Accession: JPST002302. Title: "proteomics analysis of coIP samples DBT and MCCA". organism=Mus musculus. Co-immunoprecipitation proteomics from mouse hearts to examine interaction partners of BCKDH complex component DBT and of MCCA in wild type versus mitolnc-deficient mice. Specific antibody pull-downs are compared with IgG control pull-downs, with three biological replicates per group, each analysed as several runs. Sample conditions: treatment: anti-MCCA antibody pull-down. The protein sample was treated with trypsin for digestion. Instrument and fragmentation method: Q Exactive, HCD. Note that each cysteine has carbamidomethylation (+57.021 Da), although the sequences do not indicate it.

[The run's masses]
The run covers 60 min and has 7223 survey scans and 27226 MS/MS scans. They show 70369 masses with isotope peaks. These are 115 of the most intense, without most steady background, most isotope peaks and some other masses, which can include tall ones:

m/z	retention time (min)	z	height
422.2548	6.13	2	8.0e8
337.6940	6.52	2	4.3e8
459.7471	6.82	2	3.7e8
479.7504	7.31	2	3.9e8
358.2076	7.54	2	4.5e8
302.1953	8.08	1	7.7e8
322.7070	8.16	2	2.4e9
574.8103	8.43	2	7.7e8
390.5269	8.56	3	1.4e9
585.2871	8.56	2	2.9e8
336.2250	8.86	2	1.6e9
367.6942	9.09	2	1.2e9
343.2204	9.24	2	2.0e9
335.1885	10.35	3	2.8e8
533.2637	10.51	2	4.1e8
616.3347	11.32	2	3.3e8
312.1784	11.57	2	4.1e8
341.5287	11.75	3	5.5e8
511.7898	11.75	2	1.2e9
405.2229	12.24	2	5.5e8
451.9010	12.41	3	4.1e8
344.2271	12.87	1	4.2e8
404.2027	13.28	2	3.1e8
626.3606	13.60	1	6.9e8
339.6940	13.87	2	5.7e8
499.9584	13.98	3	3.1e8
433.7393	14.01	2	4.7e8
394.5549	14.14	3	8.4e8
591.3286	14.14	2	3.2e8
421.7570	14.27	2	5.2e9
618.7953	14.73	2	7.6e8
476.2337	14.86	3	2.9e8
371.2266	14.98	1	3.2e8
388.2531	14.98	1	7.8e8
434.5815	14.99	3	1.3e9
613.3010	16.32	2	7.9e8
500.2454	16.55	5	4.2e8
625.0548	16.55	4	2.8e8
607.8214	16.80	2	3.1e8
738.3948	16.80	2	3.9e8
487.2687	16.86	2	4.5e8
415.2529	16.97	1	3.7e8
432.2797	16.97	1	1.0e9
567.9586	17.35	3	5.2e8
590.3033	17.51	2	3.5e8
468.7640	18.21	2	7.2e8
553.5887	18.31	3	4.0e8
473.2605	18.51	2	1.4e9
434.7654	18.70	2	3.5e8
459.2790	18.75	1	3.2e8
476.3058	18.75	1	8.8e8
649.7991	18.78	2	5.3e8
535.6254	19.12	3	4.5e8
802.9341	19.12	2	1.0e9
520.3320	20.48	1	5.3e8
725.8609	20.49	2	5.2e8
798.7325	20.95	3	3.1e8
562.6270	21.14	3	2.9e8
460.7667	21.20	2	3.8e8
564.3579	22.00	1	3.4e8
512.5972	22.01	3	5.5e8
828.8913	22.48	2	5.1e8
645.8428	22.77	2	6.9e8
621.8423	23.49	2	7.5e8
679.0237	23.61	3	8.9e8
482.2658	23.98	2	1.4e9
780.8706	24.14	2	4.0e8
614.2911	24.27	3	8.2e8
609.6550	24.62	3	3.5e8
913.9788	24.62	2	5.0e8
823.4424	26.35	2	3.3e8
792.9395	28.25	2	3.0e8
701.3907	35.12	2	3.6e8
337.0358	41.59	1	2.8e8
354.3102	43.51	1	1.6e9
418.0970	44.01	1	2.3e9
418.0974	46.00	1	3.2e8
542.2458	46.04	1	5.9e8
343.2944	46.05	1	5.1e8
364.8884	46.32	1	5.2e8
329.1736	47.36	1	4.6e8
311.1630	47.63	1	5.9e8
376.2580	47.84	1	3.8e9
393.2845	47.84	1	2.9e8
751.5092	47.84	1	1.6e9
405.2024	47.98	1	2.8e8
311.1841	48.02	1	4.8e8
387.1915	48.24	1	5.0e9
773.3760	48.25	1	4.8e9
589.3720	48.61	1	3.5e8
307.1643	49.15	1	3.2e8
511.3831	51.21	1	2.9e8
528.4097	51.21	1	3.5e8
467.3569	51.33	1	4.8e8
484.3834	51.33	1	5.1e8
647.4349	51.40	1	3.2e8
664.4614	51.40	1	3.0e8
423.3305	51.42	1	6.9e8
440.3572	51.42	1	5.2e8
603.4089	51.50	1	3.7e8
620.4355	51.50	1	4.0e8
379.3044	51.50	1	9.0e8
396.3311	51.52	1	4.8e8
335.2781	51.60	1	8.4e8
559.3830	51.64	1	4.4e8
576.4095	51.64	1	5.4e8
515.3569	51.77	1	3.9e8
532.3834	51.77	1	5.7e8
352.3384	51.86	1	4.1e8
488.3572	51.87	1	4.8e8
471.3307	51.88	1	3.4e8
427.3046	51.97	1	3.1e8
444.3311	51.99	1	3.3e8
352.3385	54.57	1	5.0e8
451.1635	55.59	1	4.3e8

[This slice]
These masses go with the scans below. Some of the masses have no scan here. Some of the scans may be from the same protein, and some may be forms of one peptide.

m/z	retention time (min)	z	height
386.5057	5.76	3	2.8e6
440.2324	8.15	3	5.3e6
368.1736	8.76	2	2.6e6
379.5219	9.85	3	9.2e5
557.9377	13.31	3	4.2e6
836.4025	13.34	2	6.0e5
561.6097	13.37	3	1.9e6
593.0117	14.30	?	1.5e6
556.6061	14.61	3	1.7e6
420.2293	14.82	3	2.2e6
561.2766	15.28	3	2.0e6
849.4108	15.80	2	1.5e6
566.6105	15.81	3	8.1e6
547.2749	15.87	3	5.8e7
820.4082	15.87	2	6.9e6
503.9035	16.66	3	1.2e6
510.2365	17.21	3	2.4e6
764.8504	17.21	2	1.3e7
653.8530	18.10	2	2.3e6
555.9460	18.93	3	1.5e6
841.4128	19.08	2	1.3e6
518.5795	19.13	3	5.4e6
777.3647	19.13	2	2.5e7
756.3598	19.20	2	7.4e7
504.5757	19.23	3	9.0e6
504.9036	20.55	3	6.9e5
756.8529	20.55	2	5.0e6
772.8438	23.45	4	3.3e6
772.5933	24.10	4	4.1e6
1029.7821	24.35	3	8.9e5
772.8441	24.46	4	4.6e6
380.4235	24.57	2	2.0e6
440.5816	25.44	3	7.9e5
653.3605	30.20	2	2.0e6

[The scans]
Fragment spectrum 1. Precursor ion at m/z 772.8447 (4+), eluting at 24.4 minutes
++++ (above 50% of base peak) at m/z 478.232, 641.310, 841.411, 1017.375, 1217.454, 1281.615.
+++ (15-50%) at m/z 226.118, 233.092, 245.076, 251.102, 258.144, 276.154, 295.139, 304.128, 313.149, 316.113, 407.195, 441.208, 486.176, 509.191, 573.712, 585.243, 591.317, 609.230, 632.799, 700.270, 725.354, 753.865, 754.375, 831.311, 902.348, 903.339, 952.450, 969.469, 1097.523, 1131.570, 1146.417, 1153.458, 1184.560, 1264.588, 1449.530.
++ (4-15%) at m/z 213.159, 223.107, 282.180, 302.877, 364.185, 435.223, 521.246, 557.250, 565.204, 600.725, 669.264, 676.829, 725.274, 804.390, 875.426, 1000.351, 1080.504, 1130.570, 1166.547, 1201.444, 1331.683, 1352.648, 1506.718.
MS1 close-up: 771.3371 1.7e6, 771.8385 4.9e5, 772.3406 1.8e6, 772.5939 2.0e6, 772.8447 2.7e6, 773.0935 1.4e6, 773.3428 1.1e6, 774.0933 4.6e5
First choice: NSM[Oxidation]HVDMADEAYSIGPAPSQQSYLAMEK at M+2
Posterior probability: 98%
From: Methylcrotonoyl-CoA carboxylase subunit alpha, mitochondrial (Mccc1, Q99MR8)
Explained peaks:
y2 276.154
y3 407.195
y4 478.232
y5 591.317
y6 754.375
y7 841.411
y8 969.469
y9 1097.523
y10 1184.560
y11 1281.615
y11++ 641.310
y12 1352.648
y12++ 676.829
y13++ 725.354
y14 1506.718
y14++ 753.865
b4 486.176
b5 585.243
b6 700.270
b7 831.311
b8 902.348
b9 1017.375
b9++ 509.191
b10 1146.417
b10++ 573.712
b11 1217.454
b11++ 609.230
y2-H2O 258.144
y8-NH3 952.450
y9-NH3 1080.504
y10-H2O 1166.547
y11-NH3 1264.588
y11-NH3++ 632.799
b5-CH4SO 521.246
b9-NH3 1000.351
b10-NH3++ 565.204
b11-CH4SO 1153.458
b13-H2O 1449.530
b13-H2O++ 725.274
a5 557.250
internal YS-CO 223.107
internal GPA 226.118
internal YS-H2O 233.092
internal DE 245.076
internal YS 251.102
internal PSQ-H2O 295.139
internal PSQ 313.149
internal ADE 316.113
internal YSI 364.185
internal AYSI 435.223
internal PSQQ 441.208

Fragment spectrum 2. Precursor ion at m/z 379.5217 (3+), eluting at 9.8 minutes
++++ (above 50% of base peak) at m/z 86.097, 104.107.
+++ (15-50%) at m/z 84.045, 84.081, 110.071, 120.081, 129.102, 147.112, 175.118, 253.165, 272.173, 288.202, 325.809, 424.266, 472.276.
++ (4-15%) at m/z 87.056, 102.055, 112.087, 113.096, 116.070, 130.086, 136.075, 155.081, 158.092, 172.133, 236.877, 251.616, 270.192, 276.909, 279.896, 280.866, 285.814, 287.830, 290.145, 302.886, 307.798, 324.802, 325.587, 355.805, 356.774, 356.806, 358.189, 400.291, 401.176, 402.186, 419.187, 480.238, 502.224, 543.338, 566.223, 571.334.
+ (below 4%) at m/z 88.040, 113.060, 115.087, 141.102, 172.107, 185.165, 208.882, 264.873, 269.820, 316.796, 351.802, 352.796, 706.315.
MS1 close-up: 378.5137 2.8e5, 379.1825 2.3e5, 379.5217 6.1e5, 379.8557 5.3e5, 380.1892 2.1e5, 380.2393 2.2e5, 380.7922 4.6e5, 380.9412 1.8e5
First choice: LRPGFM[Oxidation]EDR
Posterior probability: 99%
From: DBIRD complex subunit ZNF326 (Znf326, O88291)
Explained peaks:
y1 175.118
y2 290.145
y3 419.187
y4 566.223
b2 270.192
b4 424.266
b5 571.334
y1-NH3 158.092
y3-H2O 401.176
y4-CH4SO 502.224
y6-CH4SO 706.315
b2-NH3 253.165
a5 543.338
p-CH4SO+++ 358.189
imm(E-H2O) 84.045
imm(L/I) 86.097
imm(D) 88.040
imm(E) 102.055
imm(R-NH3) 112.087
imm(F) 120.081

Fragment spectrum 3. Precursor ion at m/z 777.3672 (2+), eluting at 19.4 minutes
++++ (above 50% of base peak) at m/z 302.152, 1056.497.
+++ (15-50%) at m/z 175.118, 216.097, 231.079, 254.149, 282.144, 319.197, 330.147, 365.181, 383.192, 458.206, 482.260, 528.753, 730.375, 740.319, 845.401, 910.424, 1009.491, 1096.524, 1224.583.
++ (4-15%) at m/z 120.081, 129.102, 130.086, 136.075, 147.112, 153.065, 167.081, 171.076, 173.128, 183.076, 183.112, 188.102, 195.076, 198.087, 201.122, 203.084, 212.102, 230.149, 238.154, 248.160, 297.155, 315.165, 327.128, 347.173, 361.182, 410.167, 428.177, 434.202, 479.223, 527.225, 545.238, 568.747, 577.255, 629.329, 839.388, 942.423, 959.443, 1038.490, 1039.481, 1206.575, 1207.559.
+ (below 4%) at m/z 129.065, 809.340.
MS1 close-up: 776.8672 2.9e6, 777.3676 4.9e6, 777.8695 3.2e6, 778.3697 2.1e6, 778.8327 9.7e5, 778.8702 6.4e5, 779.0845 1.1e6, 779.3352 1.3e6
First choice: [Acetyl]-MGVQSVAVYSEADR
Posterior probability: 99%
From: Methylcrotonoyl-CoA carboxylase subunit alpha, mitochondrial (Mccc1, Q99MR8)
Explained peaks:
y1 175.118
y3 361.182
y5 577.255
y6 740.319
y7 839.388
y8 910.424
y9 1009.491
y10 1096.524
y11 1224.583
b2 231.079
b3 330.147
b4 458.206
b5 545.238
y11-H2O 1206.575
y11-NH3 1207.559
b5-H2O 527.225
a2 203.084
a3 302.152
internal QS-CO 188.102
internal QS-H2O 198.087
internal QS 216.097
internal VQS-H2O 297.155
internal VQS 315.165
imm(Y) 136.075

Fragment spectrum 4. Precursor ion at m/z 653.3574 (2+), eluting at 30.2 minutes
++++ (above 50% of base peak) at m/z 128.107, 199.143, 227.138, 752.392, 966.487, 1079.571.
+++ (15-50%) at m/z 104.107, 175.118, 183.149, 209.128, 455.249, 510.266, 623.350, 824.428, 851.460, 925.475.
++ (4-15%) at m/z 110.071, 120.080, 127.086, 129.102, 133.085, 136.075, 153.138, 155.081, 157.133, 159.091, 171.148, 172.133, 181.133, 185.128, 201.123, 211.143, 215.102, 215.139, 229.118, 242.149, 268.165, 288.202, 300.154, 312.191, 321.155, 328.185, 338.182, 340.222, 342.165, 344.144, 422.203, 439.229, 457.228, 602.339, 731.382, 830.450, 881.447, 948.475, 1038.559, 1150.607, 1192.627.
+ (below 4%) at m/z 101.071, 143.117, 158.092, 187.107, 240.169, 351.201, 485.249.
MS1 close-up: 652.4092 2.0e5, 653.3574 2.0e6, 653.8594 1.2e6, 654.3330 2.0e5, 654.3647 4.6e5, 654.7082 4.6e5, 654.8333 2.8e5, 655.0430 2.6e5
First choice: [Acetyl]-LALDVEIATYR
Posterior probability: 80%
From: Keratin, type II cytoskeletal 2 epidermal (KRT2, P35908, Homo sapiens) (or a close relative), a common contaminant, if the peptide is right
Explained peaks:
y1 175.118
y2 338.182
y3 439.229
y4 510.266
y5 623.350
y6 752.392
y7 851.460
y8 966.487
y9 1079.571
y10 1150.607
b2 227.138
b3 340.222
b4 455.249
y1-NH3 158.092
y2-NH3 321.155
y3-NH3 422.203
y8-H2O 948.475
b2-H2O 209.128
a1 128.107
a2 199.143
internal AL-CO 157.133
internal AL 185.128
internal DV-CO 187.107
internal LD-CO 201.123
internal DV 215.102
internal LD 229.118
internal ALD 300.154
internal LDV 328.185
internal DVE 344.144
internal LDVE 457.228
imm(Y) 136.075

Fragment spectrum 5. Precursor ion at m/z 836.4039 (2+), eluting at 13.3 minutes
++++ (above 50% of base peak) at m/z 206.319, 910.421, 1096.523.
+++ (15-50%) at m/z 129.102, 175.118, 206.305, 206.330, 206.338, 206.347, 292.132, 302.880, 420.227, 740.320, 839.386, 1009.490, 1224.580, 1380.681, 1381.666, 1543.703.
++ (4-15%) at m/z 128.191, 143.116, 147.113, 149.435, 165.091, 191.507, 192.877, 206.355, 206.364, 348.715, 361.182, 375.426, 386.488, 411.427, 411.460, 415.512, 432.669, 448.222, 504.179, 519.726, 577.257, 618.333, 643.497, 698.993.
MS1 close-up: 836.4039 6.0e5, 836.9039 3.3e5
Compared with scan 3, the neutral mass is about 118.07 Da heavier. The peaks in common include scan 3's y3, y5, y6, y7, y8, y9, y10 and y11. Shifted by that mass: scan 3's b3 to 448.222 (b4 here).
First choice: KM[Dioxidation]GVQSVAVYSEADR
Posterior probability: 90%
From: Methylcrotonoyl-CoA carboxylase subunit alpha, mitochondrial (Mccc1, Q99MR8)
Explained peaks:
y1 175.118
y3 361.182
y5 577.257
y6 740.320
y7 839.386
y8 910.421
y9 1009.490
y10 1096.523
y11 1224.580
y13 1380.681
y14 1543.703
b2 292.132
b4 448.222
a4 420.227

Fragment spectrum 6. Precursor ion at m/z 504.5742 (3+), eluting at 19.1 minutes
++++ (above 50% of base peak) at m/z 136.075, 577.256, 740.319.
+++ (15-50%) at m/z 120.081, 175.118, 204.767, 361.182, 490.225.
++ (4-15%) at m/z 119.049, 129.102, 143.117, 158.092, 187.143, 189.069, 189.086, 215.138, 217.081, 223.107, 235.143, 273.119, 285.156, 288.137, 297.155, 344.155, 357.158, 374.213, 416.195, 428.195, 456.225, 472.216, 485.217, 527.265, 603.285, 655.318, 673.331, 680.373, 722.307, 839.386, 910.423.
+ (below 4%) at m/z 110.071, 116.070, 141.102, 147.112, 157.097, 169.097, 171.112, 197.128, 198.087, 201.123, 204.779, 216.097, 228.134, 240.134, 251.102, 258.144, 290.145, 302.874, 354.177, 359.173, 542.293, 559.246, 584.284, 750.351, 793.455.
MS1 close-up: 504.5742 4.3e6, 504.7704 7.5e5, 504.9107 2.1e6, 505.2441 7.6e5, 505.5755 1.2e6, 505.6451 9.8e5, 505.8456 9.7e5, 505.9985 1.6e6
Compared with scan 3, the neutral mass is about 42.02 Da lighter. The peaks in common include that scan's y1, y3, y5, y6, y7 and y8. Shifted by that mass: scan 3's b4 to 416.195.
First choice: MGVQSVAVYSEADR
Posterior probability: 99%
From: Methylcrotonoyl-CoA carboxylase subunit alpha, mitochondrial (Mccc1, Q99MR8)
Explained peaks:
y1 175.118
y2 290.145
y3 361.182
y4 490.225
y5 577.256
y6 740.319
y7 839.386
y8 910.423
b2 189.069
b3 288.137
b4 416.195
b7 673.331
y1-NH3 158.092
y2-NH3 273.119
y3-NH3 344.155
y4-H2O 472.216
y5-H2O 559.246
y6-H2O 722.307
b5-H2O 485.217
b6-H2O 584.284
b7-H2O 655.318
internal GV-CO 129.102
internal VA-CO 143.117
internal GV 157.097
internal VA 171.112
internal SE-CO 189.086
internal QS-H2O 198.087
internal QS 216.097
internal SE 217.081
internal YS-CO 223.107
internal VQ 228.134
internal SVA-H2O 240.134
internal YS 251.102
internal SVA 258.144
internal GVQ 285.156
imm(Y) 136.075

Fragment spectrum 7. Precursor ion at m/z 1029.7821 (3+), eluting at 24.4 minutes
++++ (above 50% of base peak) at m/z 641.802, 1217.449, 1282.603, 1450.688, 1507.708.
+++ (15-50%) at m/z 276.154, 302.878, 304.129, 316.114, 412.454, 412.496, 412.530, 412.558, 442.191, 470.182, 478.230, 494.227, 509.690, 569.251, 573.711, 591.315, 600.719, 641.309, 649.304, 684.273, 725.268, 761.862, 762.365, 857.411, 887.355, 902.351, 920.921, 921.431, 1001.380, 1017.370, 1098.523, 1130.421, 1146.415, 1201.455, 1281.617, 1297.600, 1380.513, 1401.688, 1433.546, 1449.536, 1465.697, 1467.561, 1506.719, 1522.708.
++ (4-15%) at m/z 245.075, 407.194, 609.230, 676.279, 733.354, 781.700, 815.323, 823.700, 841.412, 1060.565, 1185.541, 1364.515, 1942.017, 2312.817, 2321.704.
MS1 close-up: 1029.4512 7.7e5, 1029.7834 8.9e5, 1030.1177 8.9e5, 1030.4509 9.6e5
First choice: NSMHVDM[Oxidation]ADEAYSIGPAPSQ[Deamidated]QSYLAMEK
Posterior probability: 50%
Could also be: NSMHVDM[Oxidation]ADEAYSIGPAPSQQ[Deamidated]SYLAMEK (prob. 50%)
The peaks do not settle the modification site.
From: Methylcrotonoyl-CoA carboxylase subunit alpha, mitochondrial (Mccc1, Q99MR8)
Explained peaks under the best match:
y2 276.154
y3 407.194
y4 478.230
y5 591.315
y7 841.412
y9 1098.523
y10 1185.541
y11 1282.603
y11++ 641.802
y13 1450.688
y14 1507.708
b4 470.182
b5 569.251
b6 684.273
b8 902.351
b9 1017.370
b10 1146.415
b10++ 573.711
b11 1217.449
b11++ 609.230
b12 1380.513
b13 1467.561
b11-NH3++ 600.719
b13-H2O 1449.536
b13-H2O++ 725.268
internal DE 245.075
internal ADE 316.114
internal PSQ[Deamidated]Q 442.191

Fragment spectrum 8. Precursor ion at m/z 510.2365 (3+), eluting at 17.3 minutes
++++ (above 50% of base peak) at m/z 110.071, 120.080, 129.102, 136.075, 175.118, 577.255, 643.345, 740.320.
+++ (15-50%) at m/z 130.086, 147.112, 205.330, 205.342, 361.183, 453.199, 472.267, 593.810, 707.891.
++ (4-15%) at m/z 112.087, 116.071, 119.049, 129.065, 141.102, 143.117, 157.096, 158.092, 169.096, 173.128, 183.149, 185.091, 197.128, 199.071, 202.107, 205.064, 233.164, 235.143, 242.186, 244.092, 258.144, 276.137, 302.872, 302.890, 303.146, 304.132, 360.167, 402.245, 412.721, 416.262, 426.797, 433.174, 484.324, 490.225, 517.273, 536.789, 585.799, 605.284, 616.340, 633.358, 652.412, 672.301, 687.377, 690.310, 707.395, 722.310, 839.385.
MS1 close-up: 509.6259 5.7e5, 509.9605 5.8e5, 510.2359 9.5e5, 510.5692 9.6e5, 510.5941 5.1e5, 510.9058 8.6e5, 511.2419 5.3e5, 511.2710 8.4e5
Against scan 6, this peptide measures about 16.99 Da heavier. The peaks in common include that scan's y1, y3, y4, y5, y6 and y7. Moved by the same mass: that scan's b4 to 433.174, b7 to 690.310.
First choice: M[Oxidation]GVQ[Deamidated]SVAVYSEADR
Posterior probability: 98%
From: Methylcrotonoyl-CoA carboxylase subunit alpha, mitochondrial (Mccc1, Q99MR8)
Explained peaks:
y1 175.118
y3 361.183
y4 490.225
y5 577.255
y6 740.320
y7 839.385
b2 205.064
b3 304.132
b4 433.174
b7 690.310
y1-NH3 158.092
y6-H2O 722.310
b7-H2O 672.301
a3 276.137
internal SVA 258.144
imm(R-NH3) 112.087
imm(Y) 136.075

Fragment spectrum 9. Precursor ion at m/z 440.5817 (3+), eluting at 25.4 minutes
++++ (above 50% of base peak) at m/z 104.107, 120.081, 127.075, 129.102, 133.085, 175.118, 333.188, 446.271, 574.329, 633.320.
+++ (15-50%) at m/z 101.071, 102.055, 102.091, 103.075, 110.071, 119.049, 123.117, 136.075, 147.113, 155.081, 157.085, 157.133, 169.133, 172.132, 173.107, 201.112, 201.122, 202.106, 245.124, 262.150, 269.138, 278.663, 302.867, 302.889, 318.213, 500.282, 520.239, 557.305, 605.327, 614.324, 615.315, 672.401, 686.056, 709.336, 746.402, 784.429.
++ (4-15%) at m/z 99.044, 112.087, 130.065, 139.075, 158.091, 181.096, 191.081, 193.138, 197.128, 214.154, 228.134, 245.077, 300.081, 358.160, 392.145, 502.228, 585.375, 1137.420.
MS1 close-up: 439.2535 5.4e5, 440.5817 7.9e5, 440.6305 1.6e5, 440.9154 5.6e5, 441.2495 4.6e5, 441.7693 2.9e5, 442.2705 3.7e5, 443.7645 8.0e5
First choice: KFDELLQLASR
Posterior probability: 99%
From: 4'-phosphopantetheine phosphatase (Pank4, Q80YV4)
Explained peaks:
y1 175.118
y2 262.150
y3 333.188
y4 446.271
y5 574.329
b4 520.239
b5 633.320
b6 746.402
y1-NH3 158.091
y2-NH3 245.124
y5-NH3 557.305
y5-H2O++ 278.663
b4-H2O 502.228
b5-H2O 615.315
a5 605.327
internal DEL 358.160
internal FDE 392.145
imm(Q) 101.071
imm(E) 102.055
imm(R-NH3) 112.087
imm(F) 120.081

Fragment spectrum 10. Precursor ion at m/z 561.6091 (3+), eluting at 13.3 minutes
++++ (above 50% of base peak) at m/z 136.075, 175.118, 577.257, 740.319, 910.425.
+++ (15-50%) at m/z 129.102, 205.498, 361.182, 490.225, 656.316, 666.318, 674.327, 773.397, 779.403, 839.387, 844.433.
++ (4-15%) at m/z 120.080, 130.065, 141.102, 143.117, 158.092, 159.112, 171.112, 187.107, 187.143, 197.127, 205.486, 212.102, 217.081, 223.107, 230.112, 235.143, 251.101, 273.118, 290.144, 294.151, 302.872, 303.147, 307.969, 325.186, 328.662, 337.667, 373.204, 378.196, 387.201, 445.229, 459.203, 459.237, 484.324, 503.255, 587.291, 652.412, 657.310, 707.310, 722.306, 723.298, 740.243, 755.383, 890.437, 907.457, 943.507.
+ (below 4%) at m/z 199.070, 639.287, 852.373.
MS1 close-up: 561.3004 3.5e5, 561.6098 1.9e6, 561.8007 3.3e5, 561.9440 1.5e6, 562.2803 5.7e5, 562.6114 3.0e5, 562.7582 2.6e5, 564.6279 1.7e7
Compared with scan 5, this peptide measures about 11.01 Da heavier. The peaks in common include that scan's y1, y3, y5, y6, y7 and y8. Shifted by that mass: scan 5's b2 to 303.147, b4 to 459.237.
First choice: [Carbamyl]-KMGVQSVAVYSEADR
Posterior probability: 60%
From: Methylcrotonoyl-CoA carboxylase subunit alpha, mitochondrial (Mccc1, Q99MR8), if the peptide is right
Explained peaks:
y1 175.118
y2 290.144
y3 361.182
y4 490.225
y5 577.257
y6 740.319
y7 839.387
y8 910.425
b2 303.147
b4 459.237
b5 587.291
b5++ 294.151
b6 674.327
b6++ 337.667
b7 773.397
b7++ 387.201
b8 844.433
b9 943.507
y1-NH3 158.092
y2-NH3 273.118
y6-H2O 722.306
y6-NH3 723.298
b6-H2O 656.316
b6-H2O++ 328.662
b7-H2O 755.383
b7-H2O++ 378.196
internal VA-CO 143.117
internal SV-CO 159.112
internal VA 171.112
internal SV 187.107
internal SE-H2O 199.070
internal SE 217.081
internal YS-CO 223.107
internal YS 251.101
imm(Y) 136.075

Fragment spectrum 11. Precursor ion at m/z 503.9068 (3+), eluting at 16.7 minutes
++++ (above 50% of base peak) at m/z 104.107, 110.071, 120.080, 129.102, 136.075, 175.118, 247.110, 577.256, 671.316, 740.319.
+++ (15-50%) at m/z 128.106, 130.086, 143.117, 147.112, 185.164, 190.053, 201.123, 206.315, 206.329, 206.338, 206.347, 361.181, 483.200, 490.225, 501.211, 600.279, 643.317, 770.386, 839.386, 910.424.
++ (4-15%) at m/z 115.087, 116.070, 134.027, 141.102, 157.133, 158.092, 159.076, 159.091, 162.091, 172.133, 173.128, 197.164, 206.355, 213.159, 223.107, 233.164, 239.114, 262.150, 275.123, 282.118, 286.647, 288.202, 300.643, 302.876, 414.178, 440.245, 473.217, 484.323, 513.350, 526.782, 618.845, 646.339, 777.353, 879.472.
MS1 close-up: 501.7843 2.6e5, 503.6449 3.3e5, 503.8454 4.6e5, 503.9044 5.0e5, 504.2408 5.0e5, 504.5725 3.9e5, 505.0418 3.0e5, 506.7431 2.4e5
Relative to scan 6, this peptide measures about 2.00 Da lighter. Recurring here: that scan's y1, y3, y4, y5, y6, y7 and y8. Moved by the same mass: scan 6's b7 to 671.316.
First choice: M[Oxidation]GVQS[Dehydrated]VAVYSEADR
Posterior probability: 80%
From: Methylcrotonoyl-CoA carboxylase subunit alpha, mitochondrial (Mccc1, Q99MR8), if the peptide is right
Explained peaks:
y1 175.118
y3 361.181
y4 490.225
y5 577.256
y6 740.319
y7 839.386
y8 910.424
b5 501.211
b6 600.279
b7 671.316
b8 770.386
y1-NH3 158.092
b4-H2O 414.178
b5-H2O 483.200
a5 473.217
a7 643.317
imm(Y) 136.075

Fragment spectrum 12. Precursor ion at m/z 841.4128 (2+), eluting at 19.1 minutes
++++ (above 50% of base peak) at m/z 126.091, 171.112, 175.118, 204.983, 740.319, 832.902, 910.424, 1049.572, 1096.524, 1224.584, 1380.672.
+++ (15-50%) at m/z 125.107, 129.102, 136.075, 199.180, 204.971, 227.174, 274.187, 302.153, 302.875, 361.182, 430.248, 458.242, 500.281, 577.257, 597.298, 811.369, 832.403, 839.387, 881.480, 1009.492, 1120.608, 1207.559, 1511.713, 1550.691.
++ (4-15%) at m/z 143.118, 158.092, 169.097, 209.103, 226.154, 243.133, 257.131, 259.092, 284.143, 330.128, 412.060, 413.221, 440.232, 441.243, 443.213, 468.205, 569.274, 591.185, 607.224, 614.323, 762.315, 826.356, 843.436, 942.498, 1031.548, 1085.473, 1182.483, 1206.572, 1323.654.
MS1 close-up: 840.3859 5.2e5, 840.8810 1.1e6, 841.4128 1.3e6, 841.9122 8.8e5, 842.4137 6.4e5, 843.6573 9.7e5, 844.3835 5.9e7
Compared with scan 3, this peptide measures about 128.09 Da heavier. Shared peaks include that scan's y3, y5, y6, y7, y8, y9, y10 and y11. Moved by the same mass: that scan's b3 to 458.242 (b4 here).
First choice: [Acetyl]-KMGVQSVAVYSEADR
Posterior probability: 90%
From: Methylcrotonoyl-CoA carboxylase subunit alpha, mitochondrial (Mccc1, Q99MR8)
Explained peaks:
y1 175.118
y3 361.182
y5 577.257
y6 740.319
y7 839.387
y8 910.424
y9 1009.492
y10 1096.524
y11 1224.584
y12 1323.654
y13 1380.672
y14 1511.713
b1 171.112
b2 302.153
b4 458.242
b8 843.436
b9 942.498
y1-NH3 158.092
y11-H2O 1206.572
y11-NH3 1207.559
b2-H2O 284.143
b4-H2O 440.232
b5-NH3 569.274
b8-H2O++ 413.221
a1 143.118
a4 430.248
p-H2O++ 832.403
p-NH3++ 832.902
imm(Y) 136.075

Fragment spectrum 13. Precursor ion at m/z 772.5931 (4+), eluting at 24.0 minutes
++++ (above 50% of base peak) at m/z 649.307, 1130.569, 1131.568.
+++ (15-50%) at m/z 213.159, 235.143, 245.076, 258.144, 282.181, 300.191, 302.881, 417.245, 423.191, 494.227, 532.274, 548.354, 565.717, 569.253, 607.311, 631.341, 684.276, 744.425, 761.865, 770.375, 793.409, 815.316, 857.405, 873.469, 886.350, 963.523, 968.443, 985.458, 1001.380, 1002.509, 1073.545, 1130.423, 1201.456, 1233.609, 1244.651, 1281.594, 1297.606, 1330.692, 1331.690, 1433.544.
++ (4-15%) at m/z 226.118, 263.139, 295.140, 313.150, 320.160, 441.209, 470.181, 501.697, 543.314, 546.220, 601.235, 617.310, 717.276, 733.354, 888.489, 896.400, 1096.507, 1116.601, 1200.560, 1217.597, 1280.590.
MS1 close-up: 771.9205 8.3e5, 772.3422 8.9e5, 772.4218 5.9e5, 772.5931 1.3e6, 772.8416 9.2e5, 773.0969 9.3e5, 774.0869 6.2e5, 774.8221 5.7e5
First choice: NSMHVDMADEAYSIGPAPSQQSYLAM[Oxidation]EK at M+1
Posterior probability: 99%
From: Methylcrotonoyl-CoA carboxylase subunit alpha, mitochondrial (Mccc1, Q99MR8)
Explained peaks:
y3 423.191
y4 494.227
y5 607.311
y6 770.375
y7 857.405
y8 985.458
y10 1200.560
y11 1297.606
y11++ 649.307
y13++ 733.354
y14++ 761.865
b4 470.181
b5 569.253
b6 684.276
b7 815.316
b8 886.350
b9 1001.380
b10 1130.423
b10++ 565.717
b11 1201.456
b11++ 601.235
y2-H2O 258.144
y5-CH4SO 543.314
y7-CH4SO 793.409
y8-NH3 968.443
y9-NH3 1096.507
y11-CH4SO 1233.609
y11-NH3 1280.590
y11-CH4SO++ 617.310
b13-H2O 1433.544
b13-H2O++ 717.276
internal GPA 226.118
internal DE 245.076
internal PSQ-H2O 295.140
internal PSQ 313.150
internal PSQQ 441.209
y11-NH3 13C 1281.594

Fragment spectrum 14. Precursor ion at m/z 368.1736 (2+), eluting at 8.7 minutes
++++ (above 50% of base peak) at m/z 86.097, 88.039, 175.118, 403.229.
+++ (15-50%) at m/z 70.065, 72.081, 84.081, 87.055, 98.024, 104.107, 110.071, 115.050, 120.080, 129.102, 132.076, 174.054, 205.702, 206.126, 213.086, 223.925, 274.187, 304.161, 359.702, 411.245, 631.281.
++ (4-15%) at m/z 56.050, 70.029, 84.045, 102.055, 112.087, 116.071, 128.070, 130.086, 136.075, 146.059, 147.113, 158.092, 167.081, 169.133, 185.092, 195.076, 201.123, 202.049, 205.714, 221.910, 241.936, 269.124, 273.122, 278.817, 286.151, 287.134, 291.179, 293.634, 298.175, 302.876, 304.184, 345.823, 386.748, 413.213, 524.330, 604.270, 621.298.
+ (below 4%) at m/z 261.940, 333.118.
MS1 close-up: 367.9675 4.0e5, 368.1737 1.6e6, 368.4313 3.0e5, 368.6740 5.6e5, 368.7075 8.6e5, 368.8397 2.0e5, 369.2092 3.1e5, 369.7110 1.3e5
First choice: no peptide assigned

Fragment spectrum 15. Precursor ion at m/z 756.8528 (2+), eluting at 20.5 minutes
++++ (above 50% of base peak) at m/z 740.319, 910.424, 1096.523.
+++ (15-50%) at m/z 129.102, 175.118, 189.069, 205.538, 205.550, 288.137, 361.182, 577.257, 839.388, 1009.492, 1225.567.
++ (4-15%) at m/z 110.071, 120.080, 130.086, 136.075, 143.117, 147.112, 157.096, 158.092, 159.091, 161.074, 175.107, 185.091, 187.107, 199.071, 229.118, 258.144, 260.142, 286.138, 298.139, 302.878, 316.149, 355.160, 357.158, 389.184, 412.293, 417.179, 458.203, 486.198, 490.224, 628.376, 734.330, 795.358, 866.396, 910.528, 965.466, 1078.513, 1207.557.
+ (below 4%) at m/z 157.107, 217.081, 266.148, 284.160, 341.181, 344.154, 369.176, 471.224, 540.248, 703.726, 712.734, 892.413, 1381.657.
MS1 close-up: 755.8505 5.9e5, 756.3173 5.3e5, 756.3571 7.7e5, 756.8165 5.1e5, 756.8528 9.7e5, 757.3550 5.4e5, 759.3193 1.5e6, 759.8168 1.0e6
Against scan 6, this peptide measures about 0.99 Da heavier. Recurring here: scan 6's b3, y1, y3, y4, y5, y6, y7 and y8. Shifted by that mass: that scan's b4 to 417.179.
First choice: MGVQ[Deamidated]SVAVYSEADR
Posterior probability: 99%
From: Methylcrotonoyl-CoA carboxylase subunit alpha, mitochondrial (Mccc1, Q99MR8)
Explained peaks:
y1 175.118
y3 361.182
y4 490.224
y5 577.257
y6 740.319
y7 839.388
y8 910.424
y9 1009.492
y10 1096.523
y11 1225.567
y13 1381.657
b2 189.069
b3 288.137
b4 417.179
y1-H2O 157.107
y1-NH3 158.092
y3-NH3 344.154
y8-H2O 892.413
y10-H2O 1078.513
y10-NH3++ 540.248
y11-H2O 1207.557
b5-H2O 486.198
a2 161.074
a3 260.142
a4 389.184
internal GV-CO 129.102
internal GV 157.096
internal SV 187.107
internal Q[Deamidated]S-H2O 199.071
internal Q[Deamidated]S 217.081
internal VQ[Deamidated] 229.118
internal SVA 258.144
internal GVQ[Deamidated] 286.138
internal VQ[Deamidated]S-H2O 298.139
internal VQ[Deamidated]S 316.149
imm(Y) 136.075

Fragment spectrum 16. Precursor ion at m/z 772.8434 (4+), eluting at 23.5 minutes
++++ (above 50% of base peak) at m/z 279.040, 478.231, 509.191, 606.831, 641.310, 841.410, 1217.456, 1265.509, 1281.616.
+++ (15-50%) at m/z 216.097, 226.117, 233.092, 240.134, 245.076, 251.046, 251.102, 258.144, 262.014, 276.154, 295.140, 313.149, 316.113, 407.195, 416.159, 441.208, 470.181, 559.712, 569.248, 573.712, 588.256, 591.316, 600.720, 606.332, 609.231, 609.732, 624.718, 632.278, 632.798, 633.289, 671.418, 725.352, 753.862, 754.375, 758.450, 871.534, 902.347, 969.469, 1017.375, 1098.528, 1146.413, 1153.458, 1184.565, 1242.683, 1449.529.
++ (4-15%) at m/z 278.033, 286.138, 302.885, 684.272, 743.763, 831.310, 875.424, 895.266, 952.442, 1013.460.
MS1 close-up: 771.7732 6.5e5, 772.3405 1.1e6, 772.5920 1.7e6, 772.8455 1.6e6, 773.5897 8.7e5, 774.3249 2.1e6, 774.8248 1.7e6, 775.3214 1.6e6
First choice: NSMHVDM[Oxidation]ADEAYSIGPAPSQQSYLAMEK at M+2
Posterior probability: 99%
From: Methylcrotonoyl-CoA carboxylase subunit alpha, mitochondrial (Mccc1, Q99MR8)
Explained peaks:
y2 276.154
y3 407.195
y4 478.231
y5 591.316
y6 754.375
y7 841.410
y8 969.469
y10 1184.565
y11 1281.616
y11++ 641.310
y13++ 725.352
y14++ 753.862
b4 470.181
b5 569.248
b6 684.272
b7 831.310
b7++ 416.159
b8 902.347
b9 1017.375
b9++ 509.191
b10 1146.413
b10++ 573.712
b11 1217.456
b11++ 609.231
y2-H2O 258.144
y8-NH3 952.442
y11-NH3++ 632.798
b11-CH4SO 1153.458
b11-NH3++ 600.720
b13-H2O 1449.529
internal SQ 216.097
internal GPA 226.117
internal YS-H2O 233.092
internal DE 245.076
internal YS 251.102
internal PSQ-H2O 295.140
internal PSQ 313.149
internal ADE 316.113
internal PSQQ 441.208
b11++ 13C 609.732

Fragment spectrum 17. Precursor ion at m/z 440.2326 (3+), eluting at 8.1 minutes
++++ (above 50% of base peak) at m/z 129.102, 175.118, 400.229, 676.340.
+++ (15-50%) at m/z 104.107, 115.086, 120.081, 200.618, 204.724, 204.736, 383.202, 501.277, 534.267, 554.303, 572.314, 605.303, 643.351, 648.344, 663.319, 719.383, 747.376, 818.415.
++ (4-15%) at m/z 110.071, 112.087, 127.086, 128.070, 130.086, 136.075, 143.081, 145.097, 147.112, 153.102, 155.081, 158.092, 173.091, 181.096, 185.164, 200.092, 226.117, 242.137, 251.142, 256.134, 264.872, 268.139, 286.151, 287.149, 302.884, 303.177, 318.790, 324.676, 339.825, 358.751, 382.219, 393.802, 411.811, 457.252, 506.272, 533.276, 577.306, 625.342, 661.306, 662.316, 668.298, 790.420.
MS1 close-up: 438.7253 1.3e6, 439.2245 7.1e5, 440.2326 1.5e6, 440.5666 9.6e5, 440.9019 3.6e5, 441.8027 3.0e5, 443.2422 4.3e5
First choice: FRTEAAAATPQR
Posterior probability: 99%
From: BAG family molecular chaperone regulator 3 (Bag3, Q9JLV1)
Explained peaks:
y1 175.118
y2 303.177
y3 400.229
y3++ 200.618
y4 501.277
y4++ 251.142
y5 572.314
y6 643.351
b4 534.267
b5 605.303
b6 676.340
b7 747.376
b8 818.415
y1-NH3 158.092
y2-NH3 286.151
y3-H2O 382.219
y3-NH3 383.202
y4-H2O++ 242.137
y5-H2O 554.303
y6-H2O 625.342
y11-H2O++ 577.306
b2-NH3 287.149
a4 506.272
a6 648.344
a7 719.383
a8 790.420
internal AA-CO 115.086
internal AA 143.081
internal AT-CO 145.097
internal AT-H2O 155.081
internal AT 173.091
internal PQ 226.117
imm(R-NH3) 112.087
imm(F) 120.081

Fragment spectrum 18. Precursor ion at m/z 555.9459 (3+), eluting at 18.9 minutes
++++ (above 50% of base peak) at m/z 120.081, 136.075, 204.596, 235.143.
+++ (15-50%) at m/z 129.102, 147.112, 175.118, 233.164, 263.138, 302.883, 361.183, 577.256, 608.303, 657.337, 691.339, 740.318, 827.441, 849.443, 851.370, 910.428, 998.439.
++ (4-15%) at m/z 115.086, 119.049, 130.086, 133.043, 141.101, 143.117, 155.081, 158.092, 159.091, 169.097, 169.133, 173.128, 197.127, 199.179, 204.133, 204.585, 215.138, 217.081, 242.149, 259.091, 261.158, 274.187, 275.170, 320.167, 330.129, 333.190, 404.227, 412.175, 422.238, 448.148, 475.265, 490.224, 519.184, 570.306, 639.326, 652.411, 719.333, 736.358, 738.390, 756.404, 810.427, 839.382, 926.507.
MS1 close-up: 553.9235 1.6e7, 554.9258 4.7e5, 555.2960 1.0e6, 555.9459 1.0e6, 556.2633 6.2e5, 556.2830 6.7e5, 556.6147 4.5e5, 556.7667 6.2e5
First choice: no confident match

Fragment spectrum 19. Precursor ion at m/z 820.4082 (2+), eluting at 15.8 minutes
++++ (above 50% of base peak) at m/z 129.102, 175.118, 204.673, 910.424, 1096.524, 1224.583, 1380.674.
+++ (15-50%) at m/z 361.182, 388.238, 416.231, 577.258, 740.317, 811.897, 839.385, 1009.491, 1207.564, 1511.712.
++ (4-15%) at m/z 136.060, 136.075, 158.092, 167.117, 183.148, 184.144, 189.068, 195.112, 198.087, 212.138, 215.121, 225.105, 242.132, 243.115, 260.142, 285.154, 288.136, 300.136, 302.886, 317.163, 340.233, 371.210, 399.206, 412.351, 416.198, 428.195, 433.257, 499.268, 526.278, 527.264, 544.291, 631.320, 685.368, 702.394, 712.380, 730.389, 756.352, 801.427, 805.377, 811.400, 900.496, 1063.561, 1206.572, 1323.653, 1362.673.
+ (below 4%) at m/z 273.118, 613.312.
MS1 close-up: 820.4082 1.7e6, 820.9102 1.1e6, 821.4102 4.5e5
Against scan 5, this peptide measures about 31.99 Da lighter. Shared peaks include scan 5's y5, y6, y7, y8, y9, y10, y11 and y13. Moved by the same mass: that scan's b2 to 260.142, b4 to 416.231, y14 to 1511.712.
First choice: KMGVQSVAVYSEADR
Posterior probability: 99%
From: Methylcrotonoyl-CoA carboxylase subunit alpha, mitochondrial (Mccc1, Q99MR8)
Explained peaks:
y1 175.118
y3 361.182
y5 577.258
y6 740.317
y7 839.385
y8 910.424
y9 1009.491
y10 1096.524
y11 1224.583
y12 1323.653
y13 1380.674
y14 1511.712
b2 260.142
b3 317.163
b4 416.231
b5 544.291
b6 631.320
b7 730.389
b8 801.427
b9 900.496
b10 1063.561
y1-NH3 158.092
y2-NH3 273.118
y11-H2O 1206.572
y11-NH3 1207.564
b2-H2O 242.132
b2-NH3 243.115
b3-NH3 300.136
b4-NH3 399.206
b5-H2O 526.278
b5-NH3 527.264
b6-H2O 613.312
b7-H2O 712.380
a4 388.238
a7 702.394
p-H2O++ 811.400
p-NH3++ 811.897
internal MG 189.068
internal GVQ 285.154
internal MGV 288.136
internal MGVQ 416.198
imm(Y) 136.075

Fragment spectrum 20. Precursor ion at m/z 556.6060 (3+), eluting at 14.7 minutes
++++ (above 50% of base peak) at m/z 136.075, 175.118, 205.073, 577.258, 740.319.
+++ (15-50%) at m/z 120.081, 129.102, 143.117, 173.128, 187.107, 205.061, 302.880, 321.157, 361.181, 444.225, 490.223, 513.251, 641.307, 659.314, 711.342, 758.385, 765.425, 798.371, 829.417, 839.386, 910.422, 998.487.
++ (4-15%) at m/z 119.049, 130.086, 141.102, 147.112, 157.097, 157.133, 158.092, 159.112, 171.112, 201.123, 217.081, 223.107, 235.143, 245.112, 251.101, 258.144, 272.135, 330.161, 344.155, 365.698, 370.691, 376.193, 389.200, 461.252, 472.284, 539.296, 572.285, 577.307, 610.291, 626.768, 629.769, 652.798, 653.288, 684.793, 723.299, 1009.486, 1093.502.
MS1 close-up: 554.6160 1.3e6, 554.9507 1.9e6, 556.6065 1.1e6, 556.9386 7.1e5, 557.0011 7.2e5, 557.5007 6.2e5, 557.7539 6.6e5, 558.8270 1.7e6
Compared with scan 19, this peptide measures about 27.99 Da heavier. Shared peaks include scan 19's y1, y3, y5, y6, y7, y8 and y9. Moved by the same mass: that scan's b4 to 444.225, b5 to 572.285, b6 to 659.314, b7 to 758.385, b8 to 829.417.
First choice: [Formyl]-KMGVQSVAVYSEADR
Posterior probability: 75%
From: Methylcrotonoyl-CoA carboxylase subunit alpha, mitochondrial (Mccc1, Q99MR8), if the peptide is right
Explained peaks:
y1 175.118
y3 361.181
y4 490.223
y5 577.258
y6 740.319
y7 839.386
y8 910.422
y9 1009.486
b1 157.097
b4 444.225
b5 572.285
b6 659.314
b6++ 330.161
b7 758.385
b8 829.417
y1-NH3 158.092
y2-H2O 272.135
y3-NH3 344.155
b6-H2O 641.307
b6-H2O++ 321.157
b7-H2O++ 370.691
a1 129.102
internal VA-CO 143.117
internal SV-CO 159.112
internal VA 171.112
internal SV 187.107
internal SE 217.081
internal YS-CO 223.107
internal YS 251.101
internal SVA 258.144
imm(Y) 136.075

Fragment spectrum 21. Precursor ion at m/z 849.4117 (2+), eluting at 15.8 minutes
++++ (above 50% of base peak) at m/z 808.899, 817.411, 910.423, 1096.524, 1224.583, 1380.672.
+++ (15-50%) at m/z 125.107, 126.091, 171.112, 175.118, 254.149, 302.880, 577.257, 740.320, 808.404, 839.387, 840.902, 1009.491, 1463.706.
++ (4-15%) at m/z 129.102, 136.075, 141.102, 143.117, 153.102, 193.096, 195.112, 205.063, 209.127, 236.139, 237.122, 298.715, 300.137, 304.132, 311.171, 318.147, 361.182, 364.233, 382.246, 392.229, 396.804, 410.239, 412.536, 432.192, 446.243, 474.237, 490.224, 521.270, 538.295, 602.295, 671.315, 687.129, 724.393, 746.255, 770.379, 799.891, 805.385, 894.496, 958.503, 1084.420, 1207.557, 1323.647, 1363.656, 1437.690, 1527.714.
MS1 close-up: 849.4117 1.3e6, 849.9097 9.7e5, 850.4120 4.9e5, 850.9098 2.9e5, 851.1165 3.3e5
Compared with scan 12, this peptide measures about 16.00 Da heavier. Shared peaks include scan 12's y6, y7, y8, y9, y10, y11, y12 and y13. Moved by the same mass: scan 12's b2 to 318.147, b4 to 474.237, b9 to 958.503, y14 to 1527.714.
First choice: [Acetyl]-KM[Oxidation]GVQSVAVYSEADR
Posterior probability: 90%
From: Methylcrotonoyl-CoA carboxylase subunit alpha, mitochondrial (Mccc1, Q99MR8)
Explained peaks:
y1 175.118
y3 361.182
y4 490.224
y5 577.257
y6 740.320
y7 839.387
y8 910.423
y9 1009.491
y10 1096.524
y11 1224.583
y12 1323.647
y13 1380.672
y14 1527.714
b1 171.112
b2 318.147
b4 474.237
b5 602.295
b9 958.503
y11-NH3 1207.557
y13-NH3 1363.656
y14-CH4SO 1463.706
b2-CH4SO 254.149
b2-H2O 300.137
b3-CH4SO 311.171
b4-CH4SO 410.239
b5-CH4SO 538.295
b6-H2O 671.315
b7-CH4SO 724.393
b7-H2O 770.379
b9-CH4SO 894.496
a1 143.117
a4 446.243
p-CH4SO++ 817.411
p-NH3++ 840.902
internal M[Oxidation]G 205.063
internal M[Oxidation]GV 304.132
internal M[Oxidation]GVQ 432.192
imm(Y) 136.075

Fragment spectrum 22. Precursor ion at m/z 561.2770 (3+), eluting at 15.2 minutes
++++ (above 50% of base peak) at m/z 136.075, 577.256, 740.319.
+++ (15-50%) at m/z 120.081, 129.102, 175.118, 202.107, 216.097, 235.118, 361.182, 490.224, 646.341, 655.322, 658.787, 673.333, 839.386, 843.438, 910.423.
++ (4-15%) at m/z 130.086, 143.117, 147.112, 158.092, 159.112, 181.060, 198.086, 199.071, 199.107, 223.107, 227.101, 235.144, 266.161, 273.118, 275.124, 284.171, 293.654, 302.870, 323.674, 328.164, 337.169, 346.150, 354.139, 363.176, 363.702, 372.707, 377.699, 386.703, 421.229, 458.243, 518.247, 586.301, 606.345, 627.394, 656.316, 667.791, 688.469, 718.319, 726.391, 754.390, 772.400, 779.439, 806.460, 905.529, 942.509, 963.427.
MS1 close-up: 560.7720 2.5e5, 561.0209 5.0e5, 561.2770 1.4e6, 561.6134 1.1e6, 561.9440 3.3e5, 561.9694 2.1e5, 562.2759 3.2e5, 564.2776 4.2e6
First choice: [Acetyl]-KMGVQSVAVYSEADR
Posterior probability: 40%
From: Methylcrotonoyl-CoA carboxylase subunit alpha, mitochondrial (Mccc1, Q99MR8), if the peptide is right
Explained peaks:
y1 175.118
y3 361.182
y4 490.224
y5 577.256
y6 740.319
y7 839.386
y8 910.423
b4 458.243
b5 586.301
b5++ 293.654
b6 673.333
b6++ 337.169
b7 772.400
b7++ 386.703
b8 843.438
b9 942.509
y1-NH3 158.092
y2-NH3 273.118
b6-H2O 655.322
b6-H2O++ 328.164
b7-H2O 754.390
b7-H2O++ 377.699
a1 143.117
internal QS-H2O 198.086
internal QS 216.097
imm(Y) 136.075

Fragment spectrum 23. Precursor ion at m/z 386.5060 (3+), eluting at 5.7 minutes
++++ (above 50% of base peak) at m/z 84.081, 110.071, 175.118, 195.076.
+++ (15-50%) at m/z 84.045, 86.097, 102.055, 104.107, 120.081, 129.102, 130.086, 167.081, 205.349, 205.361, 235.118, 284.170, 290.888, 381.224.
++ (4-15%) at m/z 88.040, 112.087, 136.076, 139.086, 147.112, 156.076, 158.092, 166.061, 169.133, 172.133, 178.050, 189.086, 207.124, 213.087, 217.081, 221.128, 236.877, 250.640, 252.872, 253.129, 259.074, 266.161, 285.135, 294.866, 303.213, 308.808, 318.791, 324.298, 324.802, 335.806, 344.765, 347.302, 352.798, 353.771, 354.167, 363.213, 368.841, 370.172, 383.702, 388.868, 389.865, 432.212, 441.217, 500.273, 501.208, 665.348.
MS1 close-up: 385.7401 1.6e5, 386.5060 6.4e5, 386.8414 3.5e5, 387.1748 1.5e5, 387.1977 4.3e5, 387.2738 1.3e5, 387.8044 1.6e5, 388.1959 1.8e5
First choice: EM[Oxidation]DTFHPHK
Posterior probability: 99%
From: Nidogen-1 (Nid1, P10493)
Explained peaks:
y1 147.112
y2 284.170
y3 381.224
y5 665.348
y6++ 383.702
y7++ 441.217
y1-H2O 129.102
y1-NH3 130.086
y2-H2O 266.161
y3-H2O 363.213
y4-H2O 500.273
y7-H2O++ 432.212
b2-CH4SO 213.087
b2-H2O 259.074
a1 102.055
internal DTFH 501.208
imm(E-H2O) 84.045
imm(K-NH3) 84.081
imm(D) 88.040
imm(H) 110.071
imm(F) 120.081

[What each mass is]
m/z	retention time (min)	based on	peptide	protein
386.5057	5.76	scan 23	EM[Oxidation]DTFHPHK	Nid1
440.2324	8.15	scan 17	FRTEAAAATPQR	Bag3
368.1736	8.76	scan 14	unknown	-
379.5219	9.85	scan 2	LRPGFM[Oxidation]EDR	Znf326
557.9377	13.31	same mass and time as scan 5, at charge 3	KM[Dioxidation]GVQSVAVYSEADR	Mccc1
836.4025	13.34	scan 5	KM[Dioxidation]GVQSVAVYSEADR	Mccc1
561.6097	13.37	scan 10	[Carbamyl]-KMGVQSVAVYSEADR (uncertain)	Mccc1, if the peptide is right
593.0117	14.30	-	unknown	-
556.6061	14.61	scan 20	[Formyl]-KMGVQSVAVYSEADR (uncertain)	Mccc1, if the peptide is right
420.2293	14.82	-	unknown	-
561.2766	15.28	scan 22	[Acetyl]-KMGVQSVAVYSEADR (only a guess)	Mccc1, if the peptide is right
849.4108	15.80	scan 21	[Acetyl]-KM[Oxidation]GVQSVAVYSEADR	Mccc1
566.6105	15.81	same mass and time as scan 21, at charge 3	[Acetyl]-KM[Oxidation]GVQSVAVYSEADR	Mccc1
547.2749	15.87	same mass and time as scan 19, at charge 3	KMGVQSVAVYSEADR	Mccc1
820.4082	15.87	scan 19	KMGVQSVAVYSEADR	Mccc1
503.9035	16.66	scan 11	M[Oxidation]GVQS[Dehydrated]VAVYSEADR (uncertain)	Mccc1, if the peptide is right
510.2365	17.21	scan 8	M[Oxidation]GVQ[Deamidated]SVAVYSEADR	Mccc1
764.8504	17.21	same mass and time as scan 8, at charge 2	M[Oxidation]GVQ[Deamidated]SVAVYSEADR	Mccc1
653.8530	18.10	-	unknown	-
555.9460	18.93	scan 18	unknown	-
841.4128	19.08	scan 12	[Acetyl]-KMGVQSVAVYSEADR	Mccc1
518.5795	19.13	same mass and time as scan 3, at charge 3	[Acetyl]-MGVQSVAVYSEADR	Mccc1
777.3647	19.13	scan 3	[Acetyl]-MGVQSVAVYSEADR	Mccc1
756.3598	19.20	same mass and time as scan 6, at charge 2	MGVQSVAVYSEADR	Mccc1
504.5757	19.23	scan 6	MGVQSVAVYSEADR	Mccc1
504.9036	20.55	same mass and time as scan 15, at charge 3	MGVQ[Deamidated]SVAVYSEADR	Mccc1
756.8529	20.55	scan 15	MGVQ[Deamidated]SVAVYSEADR	Mccc1
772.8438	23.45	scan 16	NSMHVDM[Oxidation]ADEAYSIGPAPSQQSYLAMEK at M+2	Mccc1
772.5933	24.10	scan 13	NSMHVDMADEAYSIGPAPSQQSYLAM[Oxidation]EK at M+1	Mccc1
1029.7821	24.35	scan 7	NSMHVDM[Oxidation]ADEAYSIGPAPSQ[Deamidated]QSYLAMEK (site uncertain)	Mccc1
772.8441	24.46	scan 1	NSM[Oxidation]HVDMADEAYSIGPAPSQQSYLAMEK at M+2	Mccc1
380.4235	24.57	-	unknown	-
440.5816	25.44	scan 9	KFDELLQLASR	Pank4
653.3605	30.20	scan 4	[Acetyl]-LALDVEIATYR (uncertain)	KRT2 of Homo sapiens (or a close relative), a contaminant, if the peptide is right

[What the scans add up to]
- Scans 1, 3, 5, 6, 7, 8, 12, 13, 15, 16, 19 and 21: 3 peptides of Methylcrotonoyl-CoA carboxylase subunit alpha, mitochondrial (Mccc1, Q99MR8). These scans cover residues 66-108 of its 717 residues. Scans 10, 11, 20 and 22 may belong here too.